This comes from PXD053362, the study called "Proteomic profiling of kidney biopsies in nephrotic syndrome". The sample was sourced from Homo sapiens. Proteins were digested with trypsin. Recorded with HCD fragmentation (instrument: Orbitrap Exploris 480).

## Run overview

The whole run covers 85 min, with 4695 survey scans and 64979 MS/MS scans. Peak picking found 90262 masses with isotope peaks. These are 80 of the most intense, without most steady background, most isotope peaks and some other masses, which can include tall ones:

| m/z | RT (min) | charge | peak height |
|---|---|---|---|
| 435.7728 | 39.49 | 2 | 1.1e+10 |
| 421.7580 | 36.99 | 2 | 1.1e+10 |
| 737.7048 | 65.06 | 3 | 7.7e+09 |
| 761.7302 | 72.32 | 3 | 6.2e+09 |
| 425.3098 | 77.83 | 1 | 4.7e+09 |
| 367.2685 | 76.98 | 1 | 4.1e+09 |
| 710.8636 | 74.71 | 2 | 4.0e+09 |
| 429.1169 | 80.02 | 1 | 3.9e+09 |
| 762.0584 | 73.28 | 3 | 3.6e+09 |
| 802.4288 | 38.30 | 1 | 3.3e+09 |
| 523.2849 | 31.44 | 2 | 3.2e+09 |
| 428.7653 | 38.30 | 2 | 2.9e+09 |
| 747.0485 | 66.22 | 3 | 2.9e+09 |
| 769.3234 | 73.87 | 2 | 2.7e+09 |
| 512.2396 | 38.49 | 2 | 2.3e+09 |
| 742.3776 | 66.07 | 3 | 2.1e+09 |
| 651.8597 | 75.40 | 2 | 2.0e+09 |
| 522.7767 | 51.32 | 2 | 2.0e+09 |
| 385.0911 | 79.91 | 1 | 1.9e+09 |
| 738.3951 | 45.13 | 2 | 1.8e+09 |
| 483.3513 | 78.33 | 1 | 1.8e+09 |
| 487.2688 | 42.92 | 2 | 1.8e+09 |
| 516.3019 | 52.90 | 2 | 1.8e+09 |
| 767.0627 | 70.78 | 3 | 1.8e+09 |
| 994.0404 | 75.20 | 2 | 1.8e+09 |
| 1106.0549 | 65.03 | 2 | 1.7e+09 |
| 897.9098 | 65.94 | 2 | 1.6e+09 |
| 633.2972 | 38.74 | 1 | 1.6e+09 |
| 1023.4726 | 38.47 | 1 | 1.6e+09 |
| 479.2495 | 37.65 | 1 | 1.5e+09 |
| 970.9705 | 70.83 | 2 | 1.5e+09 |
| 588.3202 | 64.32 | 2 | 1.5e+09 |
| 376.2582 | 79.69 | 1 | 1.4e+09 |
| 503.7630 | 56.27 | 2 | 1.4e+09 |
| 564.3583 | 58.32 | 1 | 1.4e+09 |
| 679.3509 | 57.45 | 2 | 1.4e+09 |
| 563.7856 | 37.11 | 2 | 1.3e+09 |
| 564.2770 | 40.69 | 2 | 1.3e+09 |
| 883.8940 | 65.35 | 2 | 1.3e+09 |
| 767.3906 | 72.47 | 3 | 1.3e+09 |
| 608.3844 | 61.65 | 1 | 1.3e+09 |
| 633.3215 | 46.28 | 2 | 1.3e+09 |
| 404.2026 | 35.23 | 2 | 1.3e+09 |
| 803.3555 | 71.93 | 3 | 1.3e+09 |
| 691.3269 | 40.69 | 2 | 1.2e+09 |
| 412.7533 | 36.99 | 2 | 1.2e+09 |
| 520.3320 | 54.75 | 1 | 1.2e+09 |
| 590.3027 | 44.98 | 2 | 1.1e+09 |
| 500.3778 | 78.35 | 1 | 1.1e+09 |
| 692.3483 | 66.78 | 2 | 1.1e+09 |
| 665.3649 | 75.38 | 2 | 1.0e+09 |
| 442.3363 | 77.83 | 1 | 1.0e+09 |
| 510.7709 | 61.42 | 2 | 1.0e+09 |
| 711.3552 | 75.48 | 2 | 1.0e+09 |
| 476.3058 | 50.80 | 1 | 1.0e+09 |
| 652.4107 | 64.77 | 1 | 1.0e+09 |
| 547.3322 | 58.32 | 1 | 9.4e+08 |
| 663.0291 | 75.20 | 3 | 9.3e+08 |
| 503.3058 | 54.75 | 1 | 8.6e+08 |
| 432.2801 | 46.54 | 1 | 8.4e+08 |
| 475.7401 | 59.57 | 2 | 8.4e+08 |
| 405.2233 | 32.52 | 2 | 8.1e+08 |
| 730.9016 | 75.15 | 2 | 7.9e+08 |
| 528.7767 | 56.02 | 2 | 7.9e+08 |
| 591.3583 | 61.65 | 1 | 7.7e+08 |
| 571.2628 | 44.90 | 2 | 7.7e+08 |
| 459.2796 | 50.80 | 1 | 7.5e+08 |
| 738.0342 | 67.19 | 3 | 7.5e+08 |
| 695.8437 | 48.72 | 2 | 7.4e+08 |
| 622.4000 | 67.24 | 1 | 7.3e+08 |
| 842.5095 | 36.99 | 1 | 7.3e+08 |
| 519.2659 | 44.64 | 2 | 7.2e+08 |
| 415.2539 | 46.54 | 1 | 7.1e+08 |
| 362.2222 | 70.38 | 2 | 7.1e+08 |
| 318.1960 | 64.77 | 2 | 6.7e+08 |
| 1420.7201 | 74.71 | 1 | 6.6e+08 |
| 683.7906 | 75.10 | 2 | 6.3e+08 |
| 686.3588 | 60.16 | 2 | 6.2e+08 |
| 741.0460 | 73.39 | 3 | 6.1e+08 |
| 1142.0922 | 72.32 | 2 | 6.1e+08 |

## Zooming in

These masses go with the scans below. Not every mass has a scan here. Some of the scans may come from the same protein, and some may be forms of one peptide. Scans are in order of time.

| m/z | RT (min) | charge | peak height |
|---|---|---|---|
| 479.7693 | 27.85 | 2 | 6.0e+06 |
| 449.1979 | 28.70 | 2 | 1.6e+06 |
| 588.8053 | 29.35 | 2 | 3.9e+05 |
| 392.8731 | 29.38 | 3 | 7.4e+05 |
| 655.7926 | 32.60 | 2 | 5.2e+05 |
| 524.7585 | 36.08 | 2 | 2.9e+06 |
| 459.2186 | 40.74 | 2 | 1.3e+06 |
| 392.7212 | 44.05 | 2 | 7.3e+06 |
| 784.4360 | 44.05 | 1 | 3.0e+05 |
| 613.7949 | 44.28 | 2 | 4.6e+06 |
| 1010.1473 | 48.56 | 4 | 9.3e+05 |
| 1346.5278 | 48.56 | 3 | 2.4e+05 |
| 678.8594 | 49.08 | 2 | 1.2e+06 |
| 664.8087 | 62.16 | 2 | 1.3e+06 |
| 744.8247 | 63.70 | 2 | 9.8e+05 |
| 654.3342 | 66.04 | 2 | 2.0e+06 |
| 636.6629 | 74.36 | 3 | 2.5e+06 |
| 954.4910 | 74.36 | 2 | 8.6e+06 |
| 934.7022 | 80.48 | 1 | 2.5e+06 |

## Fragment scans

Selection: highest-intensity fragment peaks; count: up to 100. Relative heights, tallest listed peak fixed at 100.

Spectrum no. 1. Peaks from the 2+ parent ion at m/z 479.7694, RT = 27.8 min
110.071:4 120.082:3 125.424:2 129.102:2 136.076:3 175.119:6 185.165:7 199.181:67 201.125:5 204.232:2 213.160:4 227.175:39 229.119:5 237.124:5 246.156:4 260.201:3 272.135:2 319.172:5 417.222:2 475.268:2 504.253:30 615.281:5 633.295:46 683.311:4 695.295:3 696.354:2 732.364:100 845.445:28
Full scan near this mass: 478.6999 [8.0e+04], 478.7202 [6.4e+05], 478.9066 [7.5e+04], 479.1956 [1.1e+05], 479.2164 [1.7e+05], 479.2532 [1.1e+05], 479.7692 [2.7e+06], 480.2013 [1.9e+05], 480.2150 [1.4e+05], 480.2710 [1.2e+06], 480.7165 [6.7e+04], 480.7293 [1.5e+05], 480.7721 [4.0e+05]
Best hit: ILVESQNR 0.99
Source protein: Low-density lipoprotein receptor-related protein 2 (LRP2, P98164)
Peak identities: 732.364 -> y6, 199.181 -> a2, 633.295 -> y5, 227.175 -> b2, 504.253 -> y4, 845.445 -> y7, 185.165 -> int LV-CO, 175.119 -> y1, 229.119 -> int VE, 615.281 -> y5-H2O, 201.125 -> int VE-CO, 213.160 -> int LV, 272.135 -> y2-NH3, 417.222 -> y3

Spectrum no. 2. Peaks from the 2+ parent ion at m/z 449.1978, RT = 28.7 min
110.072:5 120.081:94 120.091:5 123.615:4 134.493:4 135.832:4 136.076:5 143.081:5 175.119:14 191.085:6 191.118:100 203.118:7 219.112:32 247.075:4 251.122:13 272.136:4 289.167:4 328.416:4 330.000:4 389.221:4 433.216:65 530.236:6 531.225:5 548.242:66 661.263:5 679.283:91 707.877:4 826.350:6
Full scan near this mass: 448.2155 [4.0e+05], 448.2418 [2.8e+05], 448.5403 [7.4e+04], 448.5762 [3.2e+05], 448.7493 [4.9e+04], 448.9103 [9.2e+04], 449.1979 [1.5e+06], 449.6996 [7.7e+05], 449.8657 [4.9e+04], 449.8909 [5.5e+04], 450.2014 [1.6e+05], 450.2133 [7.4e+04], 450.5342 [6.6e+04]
Best hit: AFMDGSNR 0.99
Source protein: Low-density lipoprotein receptor-related protein 2 (LRP2, P98164)
Peak identities: 191.118 -> a2, 120.081 -> immonium F, 679.283 -> y6, 548.242 -> y5, 433.216 -> y4, 219.112 -> b2, 175.119 -> y1, 826.350 -> y7, 530.236 -> y5-H2O, 247.075 -> int MD, 272.136 -> y2-NH3

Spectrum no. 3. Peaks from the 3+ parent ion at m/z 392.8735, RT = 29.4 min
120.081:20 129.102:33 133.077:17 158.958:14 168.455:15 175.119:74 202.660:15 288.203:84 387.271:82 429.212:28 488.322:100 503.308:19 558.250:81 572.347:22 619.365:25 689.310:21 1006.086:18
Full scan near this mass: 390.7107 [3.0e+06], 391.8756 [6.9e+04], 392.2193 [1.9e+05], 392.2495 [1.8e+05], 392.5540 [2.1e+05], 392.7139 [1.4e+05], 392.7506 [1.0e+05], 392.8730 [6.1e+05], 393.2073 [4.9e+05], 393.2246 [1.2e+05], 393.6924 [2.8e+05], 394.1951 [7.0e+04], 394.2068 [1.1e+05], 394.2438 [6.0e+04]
Best hit: KADGGEMTVIR 0.99
Source protein: Low-density lipoprotein receptor-related protein 2 (LRP2, P98164)
Peak identities: 488.322 -> y4, 288.203 -> y2, 387.271 -> y3, 558.250 -> b6, 175.119 -> y1, 429.212 -> b5, 619.365 -> y5

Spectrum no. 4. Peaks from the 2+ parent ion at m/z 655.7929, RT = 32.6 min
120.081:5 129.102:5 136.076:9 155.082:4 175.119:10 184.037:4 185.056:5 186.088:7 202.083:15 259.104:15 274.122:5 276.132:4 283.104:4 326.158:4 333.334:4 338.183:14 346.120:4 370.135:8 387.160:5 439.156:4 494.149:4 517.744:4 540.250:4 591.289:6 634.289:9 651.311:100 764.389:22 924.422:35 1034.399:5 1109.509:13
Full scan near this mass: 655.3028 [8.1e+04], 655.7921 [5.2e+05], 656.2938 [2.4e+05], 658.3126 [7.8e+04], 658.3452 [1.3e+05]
Best hit: SNGQC(+57.02)IPSEYR 0.99
Source protein: Low-density lipoprotein receptor-related protein 2 (LRP2, P98164)
Peak identities: 651.311 -> y5, 924.422 -> y7, 764.389 -> y6, 202.083 -> b2, 259.104 -> b3, 338.183 -> y2, 1109.509 -> y9, 175.119 -> y1, 634.289 -> y5-NH3, 136.076 -> immonium Y, 370.135 -> b4-NH3, 186.088 -> int GQ, 387.160 -> b4, 185.056 -> b2-NH3, 274.122 -> int C(+57.02)I, 517.744 -> y8-H2O 2+, 326.158 -> y5 2+, 346.120 -> int GQC(+57.02)

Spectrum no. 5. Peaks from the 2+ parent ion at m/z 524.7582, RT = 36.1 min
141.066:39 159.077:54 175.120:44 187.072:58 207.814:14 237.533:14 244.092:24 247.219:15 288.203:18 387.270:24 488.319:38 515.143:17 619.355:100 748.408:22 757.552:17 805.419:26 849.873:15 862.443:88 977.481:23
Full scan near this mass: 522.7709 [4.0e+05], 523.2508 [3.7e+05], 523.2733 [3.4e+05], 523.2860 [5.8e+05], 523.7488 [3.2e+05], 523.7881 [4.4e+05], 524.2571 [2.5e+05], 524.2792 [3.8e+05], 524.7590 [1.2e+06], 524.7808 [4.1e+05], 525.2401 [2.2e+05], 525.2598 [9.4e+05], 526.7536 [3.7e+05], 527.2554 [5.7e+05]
Against scan 3, this peptide measures about 128.10 Da lighter. Recurring here: scan 3's y1, y2, y3, y4 and y5.
Best hit: ADGGEMTVIR 0.99
Source protein: Low-density lipoprotein receptor-related protein 2 (LRP2, P98164)
Peak identities: 619.355 -> y5, 862.443 -> y8, 187.072 -> b2, 159.077 -> a2, 175.120 -> y1, 488.319 -> y4, 805.419 -> y7, 244.092 -> b3, 387.270 -> y3, 977.481 -> y9, 748.408 -> y6, 288.203 -> y2

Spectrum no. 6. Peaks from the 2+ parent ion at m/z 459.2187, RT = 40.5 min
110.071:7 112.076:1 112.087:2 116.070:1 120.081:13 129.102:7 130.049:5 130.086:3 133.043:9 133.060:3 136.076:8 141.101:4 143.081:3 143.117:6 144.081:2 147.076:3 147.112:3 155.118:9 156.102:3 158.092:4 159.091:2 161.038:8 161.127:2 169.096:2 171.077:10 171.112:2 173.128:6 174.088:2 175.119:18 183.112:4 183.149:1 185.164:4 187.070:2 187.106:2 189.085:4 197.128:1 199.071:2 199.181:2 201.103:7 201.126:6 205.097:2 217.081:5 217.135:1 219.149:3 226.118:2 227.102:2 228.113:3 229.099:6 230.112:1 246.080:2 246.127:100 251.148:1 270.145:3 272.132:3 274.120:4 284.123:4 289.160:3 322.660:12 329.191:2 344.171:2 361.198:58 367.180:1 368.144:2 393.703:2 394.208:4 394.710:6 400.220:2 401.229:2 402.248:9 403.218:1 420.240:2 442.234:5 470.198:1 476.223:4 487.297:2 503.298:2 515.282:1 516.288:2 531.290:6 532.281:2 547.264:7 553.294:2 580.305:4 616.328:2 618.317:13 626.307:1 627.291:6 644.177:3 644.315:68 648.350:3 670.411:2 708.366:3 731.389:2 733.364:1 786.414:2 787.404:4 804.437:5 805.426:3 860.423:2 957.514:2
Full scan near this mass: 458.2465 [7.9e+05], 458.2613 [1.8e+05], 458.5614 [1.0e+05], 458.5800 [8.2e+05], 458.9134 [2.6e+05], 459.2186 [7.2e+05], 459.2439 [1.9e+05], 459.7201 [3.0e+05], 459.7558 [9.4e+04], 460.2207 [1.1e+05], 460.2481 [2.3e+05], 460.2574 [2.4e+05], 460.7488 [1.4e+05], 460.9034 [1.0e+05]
Best hit: C(+57.02)IPADWR 0.98
Source protein: Low-density lipoprotein receptor-related protein 2 (LRP2, P98164)
Peak identities: 246.127 -> a2, 644.315 -> y5, 361.198 -> y2, 175.119 -> y1, 322.660 -> y5 2+, 133.043 -> a1, 547.264 -> y4, 627.291 -> y5-NH3, 284.123 -> int PAD, 141.101 -> int PA-CO, 274.120 -> b2, 158.092 -> y1-NH3, 476.223 -> y3, 344.171 -> y2-NH3, 112.087 -> immonium R-NH3, 159.091 -> immonium W, 169.096 -> int PA, 187.070 -> int AD, 626.307 -> y5-H2O

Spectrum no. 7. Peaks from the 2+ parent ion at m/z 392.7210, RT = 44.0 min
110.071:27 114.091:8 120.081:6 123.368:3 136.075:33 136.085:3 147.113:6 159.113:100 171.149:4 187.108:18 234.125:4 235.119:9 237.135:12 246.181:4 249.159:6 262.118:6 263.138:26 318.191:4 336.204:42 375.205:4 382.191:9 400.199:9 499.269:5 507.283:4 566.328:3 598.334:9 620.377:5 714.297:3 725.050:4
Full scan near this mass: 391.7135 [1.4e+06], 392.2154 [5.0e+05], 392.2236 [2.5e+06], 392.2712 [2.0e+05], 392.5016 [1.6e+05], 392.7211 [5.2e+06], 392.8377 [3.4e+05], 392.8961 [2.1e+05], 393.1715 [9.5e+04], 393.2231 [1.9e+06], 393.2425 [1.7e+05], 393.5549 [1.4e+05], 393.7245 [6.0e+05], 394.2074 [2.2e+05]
Best hit: SVVVHPF 0.95
Source protein: Low-density lipoprotein receptor-related protein 2 (LRP2, P98164)
Peak identities: 159.113 -> a2, 336.204 -> int VVH, 110.071 -> immonium H, 263.138 -> y2, 187.108 -> b2, 237.135 -> int VH, 598.334 -> y5, 400.199 -> y3, 235.119 -> int HP, 120.081 -> immonium F, 499.269 -> y4

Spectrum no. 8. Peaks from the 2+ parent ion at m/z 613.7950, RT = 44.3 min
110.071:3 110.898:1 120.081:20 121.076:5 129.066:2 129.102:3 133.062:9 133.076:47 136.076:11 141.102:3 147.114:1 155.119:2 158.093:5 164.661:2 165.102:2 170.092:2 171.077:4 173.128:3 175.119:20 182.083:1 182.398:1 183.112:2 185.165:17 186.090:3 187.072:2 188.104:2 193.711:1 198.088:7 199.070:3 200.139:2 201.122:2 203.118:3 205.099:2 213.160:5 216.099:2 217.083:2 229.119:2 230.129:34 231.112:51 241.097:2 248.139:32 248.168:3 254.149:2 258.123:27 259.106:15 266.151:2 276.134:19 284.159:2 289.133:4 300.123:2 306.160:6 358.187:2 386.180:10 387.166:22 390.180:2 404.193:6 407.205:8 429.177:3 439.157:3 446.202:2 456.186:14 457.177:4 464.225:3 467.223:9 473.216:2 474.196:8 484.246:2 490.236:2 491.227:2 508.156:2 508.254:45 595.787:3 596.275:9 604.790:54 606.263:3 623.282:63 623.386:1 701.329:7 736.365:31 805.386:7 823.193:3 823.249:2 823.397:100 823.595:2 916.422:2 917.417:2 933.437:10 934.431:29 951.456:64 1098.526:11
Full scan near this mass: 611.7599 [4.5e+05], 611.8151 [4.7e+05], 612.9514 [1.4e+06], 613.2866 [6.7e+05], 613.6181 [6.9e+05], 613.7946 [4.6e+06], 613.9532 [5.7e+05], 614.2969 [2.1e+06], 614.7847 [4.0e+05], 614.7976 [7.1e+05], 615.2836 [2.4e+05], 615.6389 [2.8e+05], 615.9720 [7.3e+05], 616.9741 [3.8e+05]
Best hit: QFQSLDTTMR 0.99
Source protein: Formimidoyltransferase-cyclodeaminase (FTCD, O95954)
Peak identities: 823.397 -> y7, 951.456 -> y8, 623.282 -> y5, 604.790 -> p-H2O 2+, 508.254 -> y4, 248.139 -> a2, 736.365 -> y6, 934.431 -> y8-NH3, 258.123 -> b2-H2O, 387.166 -> b3-NH3, 175.119 -> y1, 120.081 -> immonium F, 276.134 -> b2, 259.106 -> b2-NH3, 1098.526 -> y9, 386.180 -> b3-H2O, 933.437 -> y8-H2O, 467.223 -> y8-H2O 2+, 474.196 -> b4-NH3, 407.205 -> y3, 198.088 -> int QS-H2O, 701.329 -> b6-H2O, 805.386 -> y7-H2O, 404.193 -> b3, 306.160 -> y2, 158.093 -> y1-NH3, 289.133 -> y2-NH3, 173.128 -> int SL-CO, 199.070 -> int DT-H2O, 201.122 -> int SL, 390.180 -> y3-NH3, 183.112 -> int SL-H2O, 473.216 -> b4-H2O, 217.083 -> int DT, 216.099 -> int QS, 491.227 -> b4, 229.119 -> int LD, 188.104 -> int QS-CO

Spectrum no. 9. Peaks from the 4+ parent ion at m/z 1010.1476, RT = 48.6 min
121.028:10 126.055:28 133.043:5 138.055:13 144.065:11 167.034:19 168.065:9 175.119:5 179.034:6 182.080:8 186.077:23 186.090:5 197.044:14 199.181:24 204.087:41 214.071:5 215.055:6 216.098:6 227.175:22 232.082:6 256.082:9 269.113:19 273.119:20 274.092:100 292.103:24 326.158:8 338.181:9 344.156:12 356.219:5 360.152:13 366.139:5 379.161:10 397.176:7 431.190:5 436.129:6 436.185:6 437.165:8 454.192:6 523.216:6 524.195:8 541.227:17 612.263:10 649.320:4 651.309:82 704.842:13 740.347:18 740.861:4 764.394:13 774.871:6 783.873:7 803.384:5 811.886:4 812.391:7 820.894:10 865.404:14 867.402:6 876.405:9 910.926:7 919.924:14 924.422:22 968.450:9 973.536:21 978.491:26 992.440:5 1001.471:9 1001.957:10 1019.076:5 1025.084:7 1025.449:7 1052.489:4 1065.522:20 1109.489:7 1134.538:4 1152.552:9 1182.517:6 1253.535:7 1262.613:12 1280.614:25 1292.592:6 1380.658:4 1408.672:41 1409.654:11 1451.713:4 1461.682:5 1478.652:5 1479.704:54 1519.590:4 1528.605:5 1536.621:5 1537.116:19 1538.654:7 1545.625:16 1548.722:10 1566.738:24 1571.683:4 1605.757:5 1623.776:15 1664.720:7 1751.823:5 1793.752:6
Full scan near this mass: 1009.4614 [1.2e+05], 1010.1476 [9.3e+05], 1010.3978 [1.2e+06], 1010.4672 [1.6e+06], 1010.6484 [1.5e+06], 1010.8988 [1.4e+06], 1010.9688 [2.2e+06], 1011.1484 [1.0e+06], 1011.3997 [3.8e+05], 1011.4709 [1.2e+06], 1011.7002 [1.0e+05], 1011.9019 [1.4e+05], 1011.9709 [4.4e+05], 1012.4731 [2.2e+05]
Best hit: no confident match

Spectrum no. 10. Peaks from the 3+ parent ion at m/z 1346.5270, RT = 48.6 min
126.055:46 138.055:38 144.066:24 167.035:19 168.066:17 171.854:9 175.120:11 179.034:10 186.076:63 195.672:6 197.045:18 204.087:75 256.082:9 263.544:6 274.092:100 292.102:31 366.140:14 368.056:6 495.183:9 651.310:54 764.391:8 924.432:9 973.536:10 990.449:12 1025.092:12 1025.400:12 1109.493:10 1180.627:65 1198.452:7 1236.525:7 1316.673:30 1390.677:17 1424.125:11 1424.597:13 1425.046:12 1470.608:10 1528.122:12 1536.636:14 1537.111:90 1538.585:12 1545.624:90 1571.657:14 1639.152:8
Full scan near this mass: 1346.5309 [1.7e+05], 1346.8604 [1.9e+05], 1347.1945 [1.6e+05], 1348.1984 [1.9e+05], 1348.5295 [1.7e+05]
Best hit: unidentified

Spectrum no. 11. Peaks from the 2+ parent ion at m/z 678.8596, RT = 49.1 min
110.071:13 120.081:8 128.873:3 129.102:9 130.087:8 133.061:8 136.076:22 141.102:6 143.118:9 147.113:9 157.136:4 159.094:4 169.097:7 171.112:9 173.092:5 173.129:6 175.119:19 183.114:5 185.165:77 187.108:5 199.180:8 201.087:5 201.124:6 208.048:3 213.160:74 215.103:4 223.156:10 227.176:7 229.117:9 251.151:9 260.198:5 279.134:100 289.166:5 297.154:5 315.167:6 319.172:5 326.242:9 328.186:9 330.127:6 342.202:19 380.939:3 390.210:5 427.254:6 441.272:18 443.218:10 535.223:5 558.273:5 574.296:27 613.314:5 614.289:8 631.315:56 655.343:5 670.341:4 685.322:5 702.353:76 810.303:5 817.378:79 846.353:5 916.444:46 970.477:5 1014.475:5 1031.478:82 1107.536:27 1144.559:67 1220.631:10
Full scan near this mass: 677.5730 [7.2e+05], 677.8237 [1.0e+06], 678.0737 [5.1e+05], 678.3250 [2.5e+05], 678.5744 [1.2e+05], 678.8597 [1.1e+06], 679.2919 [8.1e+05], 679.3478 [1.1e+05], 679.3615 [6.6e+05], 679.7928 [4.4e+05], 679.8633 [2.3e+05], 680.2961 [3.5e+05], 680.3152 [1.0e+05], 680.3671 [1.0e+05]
Best hit: VLLDVDAGPSTNR 0.99
Source protein: Formimidoyltransferase-cyclodeaminase (FTCD, O95954)
Peak identities: 1031.478 -> y10, 817.378 -> y8, 185.165 -> a2, 702.353 -> y7, 213.160 -> b2, 1144.559 -> y11, 631.315 -> y6, 916.444 -> y9, 574.296 -> y5, 175.119 -> y1, 342.202 -> int LLD, 441.272 -> b4, 229.117 -> int LD, 328.186 -> int LDV, 326.242 -> b3, 199.180 -> int LL-CO, 614.289 -> y6-NH3, 227.176 -> int LL, 201.124 -> int LD-CO, 330.127 -> int DVD, 685.322 -> y7-NH3, 187.108 -> int DV-CO, 289.166 -> y2, 390.210 -> y3, 215.103 -> int DV, 670.341 -> p-NH3 2+

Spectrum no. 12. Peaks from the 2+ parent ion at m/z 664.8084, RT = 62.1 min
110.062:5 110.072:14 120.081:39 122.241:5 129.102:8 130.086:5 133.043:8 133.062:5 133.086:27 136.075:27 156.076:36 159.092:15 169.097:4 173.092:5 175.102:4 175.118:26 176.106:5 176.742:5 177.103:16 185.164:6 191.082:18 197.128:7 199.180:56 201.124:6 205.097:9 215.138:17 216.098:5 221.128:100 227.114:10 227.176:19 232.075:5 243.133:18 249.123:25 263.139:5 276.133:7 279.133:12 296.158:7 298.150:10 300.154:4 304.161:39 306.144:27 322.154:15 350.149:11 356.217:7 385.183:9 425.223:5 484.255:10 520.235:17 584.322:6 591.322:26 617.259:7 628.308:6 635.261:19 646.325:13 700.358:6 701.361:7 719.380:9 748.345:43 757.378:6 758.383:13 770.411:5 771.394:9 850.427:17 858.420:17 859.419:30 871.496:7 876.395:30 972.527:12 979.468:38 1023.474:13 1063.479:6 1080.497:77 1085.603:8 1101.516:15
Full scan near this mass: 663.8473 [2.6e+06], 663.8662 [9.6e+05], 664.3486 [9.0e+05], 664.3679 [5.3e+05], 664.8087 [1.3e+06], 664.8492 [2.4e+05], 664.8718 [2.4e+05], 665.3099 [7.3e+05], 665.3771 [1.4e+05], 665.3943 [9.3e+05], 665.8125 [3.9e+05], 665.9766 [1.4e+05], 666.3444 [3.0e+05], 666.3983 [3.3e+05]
Best hit: TFGFQLDTDER 0.99
Source protein: Low-density lipoprotein receptor-related protein 2 (LRP2, P98164)
Peak identities: 221.128 -> a2, 1080.497 -> y9, 748.345 -> y6, 304.161 -> y2, 120.081 -> immonium F, 876.395 -> y7, 306.144 -> b3, 175.118 -> y1, 249.123 -> b2, 635.261 -> y5, 520.235 -> y4, 1023.474 -> y8

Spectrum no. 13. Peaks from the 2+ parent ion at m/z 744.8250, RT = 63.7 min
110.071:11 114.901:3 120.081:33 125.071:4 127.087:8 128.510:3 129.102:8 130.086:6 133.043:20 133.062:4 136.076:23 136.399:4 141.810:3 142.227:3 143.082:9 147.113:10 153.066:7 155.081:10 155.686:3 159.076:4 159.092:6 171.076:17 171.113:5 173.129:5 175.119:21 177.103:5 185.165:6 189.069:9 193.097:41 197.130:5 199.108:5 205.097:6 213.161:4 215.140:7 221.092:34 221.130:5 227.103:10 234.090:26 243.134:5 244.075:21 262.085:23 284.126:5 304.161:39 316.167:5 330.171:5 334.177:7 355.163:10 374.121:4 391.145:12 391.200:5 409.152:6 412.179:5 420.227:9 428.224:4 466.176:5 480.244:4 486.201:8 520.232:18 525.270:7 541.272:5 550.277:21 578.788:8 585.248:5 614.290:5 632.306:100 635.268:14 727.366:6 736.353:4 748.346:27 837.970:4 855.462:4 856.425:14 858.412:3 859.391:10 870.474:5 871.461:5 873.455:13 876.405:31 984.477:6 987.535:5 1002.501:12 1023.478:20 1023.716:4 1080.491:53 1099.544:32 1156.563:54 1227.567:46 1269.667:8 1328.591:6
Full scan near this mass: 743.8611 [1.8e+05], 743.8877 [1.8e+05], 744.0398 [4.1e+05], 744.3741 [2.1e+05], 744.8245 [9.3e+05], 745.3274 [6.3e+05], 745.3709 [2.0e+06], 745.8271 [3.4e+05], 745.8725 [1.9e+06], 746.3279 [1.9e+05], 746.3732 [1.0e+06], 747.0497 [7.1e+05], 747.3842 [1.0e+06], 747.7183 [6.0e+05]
Compared with scan 12, the neutral mass is about 160.03 Da heavier. Recurring here: that scan's y1, y2, y4, y5, y6, y7, y8 and y9. Moved by the same mass: that scan's b2 to 409.152 (b3 here), b3 to 466.176 (b4 here).
Best hit: C(+57.02)TFGFQLDTDER 0.99
Source protein: Low-density lipoprotein receptor-related protein 2 (LRP2, P98164)
Peak identities: 1080.491 -> y9, 1227.567 -> y10, 304.161 -> y2, 120.081 -> immonium F, 876.405 -> y7, 748.346 -> y6, 234.090 -> a2, 262.085 -> b2, 244.075 -> b2-H2O, 175.119 -> y1, 133.043 -> a1, 1023.478 -> y8, 520.232 -> y4, 635.268 -> y5, 391.145 -> b3-H2O, 859.391 -> y7-NH3, 1328.591 -> y11, 409.152 -> b3, 614.290 -> y10 2+, 466.176 -> b4, 858.412 -> y7-H2O
Probable co-eluting peptide: GYLGPEQLPDC(+57.02)LK [z=2] - 147.113 -> y1, 221.092 -> b2, 334.177 -> b3, 391.200 -> b4, 420.227 -> y3, 632.306 -> y5, 873.455 -> y7, 1099.544 -> y9, 1156.563 -> y10

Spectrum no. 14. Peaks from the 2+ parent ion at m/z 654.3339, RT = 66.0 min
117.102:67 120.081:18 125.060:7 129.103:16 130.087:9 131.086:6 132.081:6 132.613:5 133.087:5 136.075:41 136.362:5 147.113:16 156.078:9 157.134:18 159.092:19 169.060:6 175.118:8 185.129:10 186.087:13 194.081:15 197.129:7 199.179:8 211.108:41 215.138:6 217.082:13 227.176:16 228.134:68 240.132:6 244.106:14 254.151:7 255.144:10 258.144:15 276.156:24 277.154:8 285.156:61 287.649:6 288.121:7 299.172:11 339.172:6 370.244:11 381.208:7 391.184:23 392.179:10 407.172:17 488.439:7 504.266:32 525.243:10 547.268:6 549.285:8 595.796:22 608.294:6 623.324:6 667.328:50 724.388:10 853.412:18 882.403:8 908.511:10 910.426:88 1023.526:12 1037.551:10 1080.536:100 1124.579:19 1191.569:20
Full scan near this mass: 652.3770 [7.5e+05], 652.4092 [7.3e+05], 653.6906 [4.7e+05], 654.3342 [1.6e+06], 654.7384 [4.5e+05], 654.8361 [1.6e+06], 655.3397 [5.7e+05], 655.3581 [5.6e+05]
Best hit: VQGIGWYLDEK 0.99
Source protein: Formimidoyltransferase-cyclodeaminase (FTCD, O95954)
Peak identities: 1080.536 -> y9, 910.426 -> y7, 228.134 -> b2, 285.156 -> b3, 667.328 -> y5, 136.075 -> immonium Y, 211.108 -> b2-NH3, 504.266 -> y4, 276.156 -> y2, 391.184 -> y3, 595.796 -> y10-H2O 2+, 1191.569 -> y10-NH3, 159.092 -> immonium W, 853.412 -> y6, 407.172 -> int GWY, 129.103 -> y1-H2O, 147.113 -> y1, 258.144 -> y2-H2O, 244.106 -> int GW, 186.087 -> int QG, 1023.526 -> y8, 299.172 -> int QGI, 392.179 -> int YLD, 130.087 -> y1-NH3, 277.154 -> int YL, 381.208 -> b4-NH3, 623.324 -> b6-H2O

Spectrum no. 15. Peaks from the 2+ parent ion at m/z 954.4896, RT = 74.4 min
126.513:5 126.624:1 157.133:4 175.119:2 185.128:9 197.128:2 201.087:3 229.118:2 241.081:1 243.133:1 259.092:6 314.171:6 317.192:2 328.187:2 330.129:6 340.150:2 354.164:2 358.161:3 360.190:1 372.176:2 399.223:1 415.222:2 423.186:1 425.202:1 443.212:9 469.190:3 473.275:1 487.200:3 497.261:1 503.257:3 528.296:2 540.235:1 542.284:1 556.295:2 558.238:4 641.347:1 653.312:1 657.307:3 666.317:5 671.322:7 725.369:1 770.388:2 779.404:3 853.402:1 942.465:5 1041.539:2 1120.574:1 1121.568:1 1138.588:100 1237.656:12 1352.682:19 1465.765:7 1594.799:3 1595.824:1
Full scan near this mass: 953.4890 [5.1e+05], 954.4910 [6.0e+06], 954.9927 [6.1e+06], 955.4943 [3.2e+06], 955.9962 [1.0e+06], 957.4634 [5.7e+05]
Best hit: LAEELDVPVYLYGEAAR 0.99
Source protein: Formimidoyltransferase-cyclodeaminase (FTCD, O95954)
Peak identities: 1138.588 -> y10, 1352.682 -> y12, 1237.656 -> y11, 185.128 -> b2, 443.212 -> b4, 671.322 -> b6, 1465.765 -> y13, 330.129 -> int AEE, 314.171 -> b3, 259.092 -> int EE, 942.465 -> y8, 666.317 -> y6, 157.133 -> a2, 201.087 -> int AE, 503.257 -> y5, 1594.799 -> y14, 779.404 -> y7, 358.161 -> int ELD, 487.200 -> int EELD, 1041.539 -> y9, 556.295 -> b5, 175.119 -> y1, 372.176 -> int EEL, 354.164 -> int EEL-H2O, 770.388 -> b7, 317.192 -> y3, 328.187 -> int LDV, 229.118 -> int LD, 340.150 -> int ELD-H2O, 197.128 -> int VP, 1121.568 -> y10-NH3, 243.133 -> int EL, 360.190 -> int PVY, 653.312 -> b6-H2O, 241.081 -> int EE-H2O, 473.275 -> int PVYL, 425.202 -> b4-H2O, 1120.574 -> y10-H2O

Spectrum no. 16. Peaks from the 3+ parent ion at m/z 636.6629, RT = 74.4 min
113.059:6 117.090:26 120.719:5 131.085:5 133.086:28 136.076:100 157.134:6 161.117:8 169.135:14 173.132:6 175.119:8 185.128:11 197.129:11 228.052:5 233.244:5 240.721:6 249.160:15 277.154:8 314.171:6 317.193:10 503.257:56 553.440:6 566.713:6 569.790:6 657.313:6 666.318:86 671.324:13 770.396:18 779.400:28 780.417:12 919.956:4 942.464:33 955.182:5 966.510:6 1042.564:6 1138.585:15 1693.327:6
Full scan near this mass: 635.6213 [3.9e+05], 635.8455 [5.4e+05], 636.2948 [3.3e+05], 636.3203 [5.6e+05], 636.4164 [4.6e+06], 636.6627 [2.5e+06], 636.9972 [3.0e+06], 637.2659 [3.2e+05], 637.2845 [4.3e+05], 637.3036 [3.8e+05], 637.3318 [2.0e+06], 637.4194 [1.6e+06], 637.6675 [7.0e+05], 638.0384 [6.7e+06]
The same neutral mass as scan 15, in a different charge state and at about the same time. Recurring here: that scan's b7, y1, y3, y5, y6, y7, y8 and y10.
Best hit: LAEELDVPVYLYGEAAR 0.99
Source protein: Formimidoyltransferase-cyclodeaminase (FTCD, O95954)
Peak identities: 136.076 -> immonium Y, 666.318 -> y6, 503.257 -> y5, 942.464 -> y8, 779.400 -> y7, 770.396 -> b7, 249.160 -> int YL-CO, 1138.585 -> y10, 169.135 -> int VP-CO, 671.324 -> b6, 197.129 -> int VP, 185.128 -> b2, 317.193 -> y3, 175.119 -> y1, 277.154 -> int YL, 966.510 -> b9, 314.171 -> b3, 569.790 -> y10 2+, 157.134 -> a2

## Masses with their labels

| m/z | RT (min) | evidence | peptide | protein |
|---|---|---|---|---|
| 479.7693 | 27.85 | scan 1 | ILVESQNR | LRP2 |
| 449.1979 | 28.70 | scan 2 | AFMDGSNR | LRP2 |
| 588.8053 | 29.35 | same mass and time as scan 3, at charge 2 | KADGGEMTVIR | LRP2 |
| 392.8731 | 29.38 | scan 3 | KADGGEMTVIR | LRP2 |
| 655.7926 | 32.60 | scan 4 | SNGQC(+57.02)IPSEYR | LRP2 |
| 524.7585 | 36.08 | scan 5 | ADGGEMTVIR | LRP2 |
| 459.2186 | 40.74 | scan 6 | C(+57.02)IPADWR | LRP2 |
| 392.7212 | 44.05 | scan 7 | SVVVHPF | LRP2 |
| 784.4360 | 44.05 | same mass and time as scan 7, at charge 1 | SVVVHPF | LRP2 |
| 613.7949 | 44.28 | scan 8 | QFQSLDTTMR | FTCD |
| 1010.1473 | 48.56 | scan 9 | unlabelled | - |
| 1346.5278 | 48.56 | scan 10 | unlabelled | - |
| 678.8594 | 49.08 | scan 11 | VLLDVDAGPSTNR | FTCD |
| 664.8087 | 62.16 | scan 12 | TFGFQLDTDER | LRP2 |
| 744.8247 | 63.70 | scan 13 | C(+57.02)TFGFQLDTDER | LRP2 |
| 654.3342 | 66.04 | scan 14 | VQGIGWYLDEK | FTCD |
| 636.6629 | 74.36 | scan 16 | LAEELDVPVYLYGEAAR | FTCD |
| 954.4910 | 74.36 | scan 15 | LAEELDVPVYLYGEAAR | FTCD |
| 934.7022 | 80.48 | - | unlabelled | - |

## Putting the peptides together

- Scans 1, 2, 3, 4, 5, 6, 7, 12 and 13: 9 peptides of Low-density lipoprotein receptor-related protein 2 (LRP2, P98164). These scans cover residues 40-46, 116-126, 416-423, 541-548, 691-702, 830-836 and 941-951 of its 4655 residues.
- Scans 8, 11, 14, 15 and 16: 4 peptides of Formimidoyltransferase-cyclodeaminase (FTCD, O95954). These scans cover residues 34-46, 115-131, 219-229 and 383-392 of its 541 residues.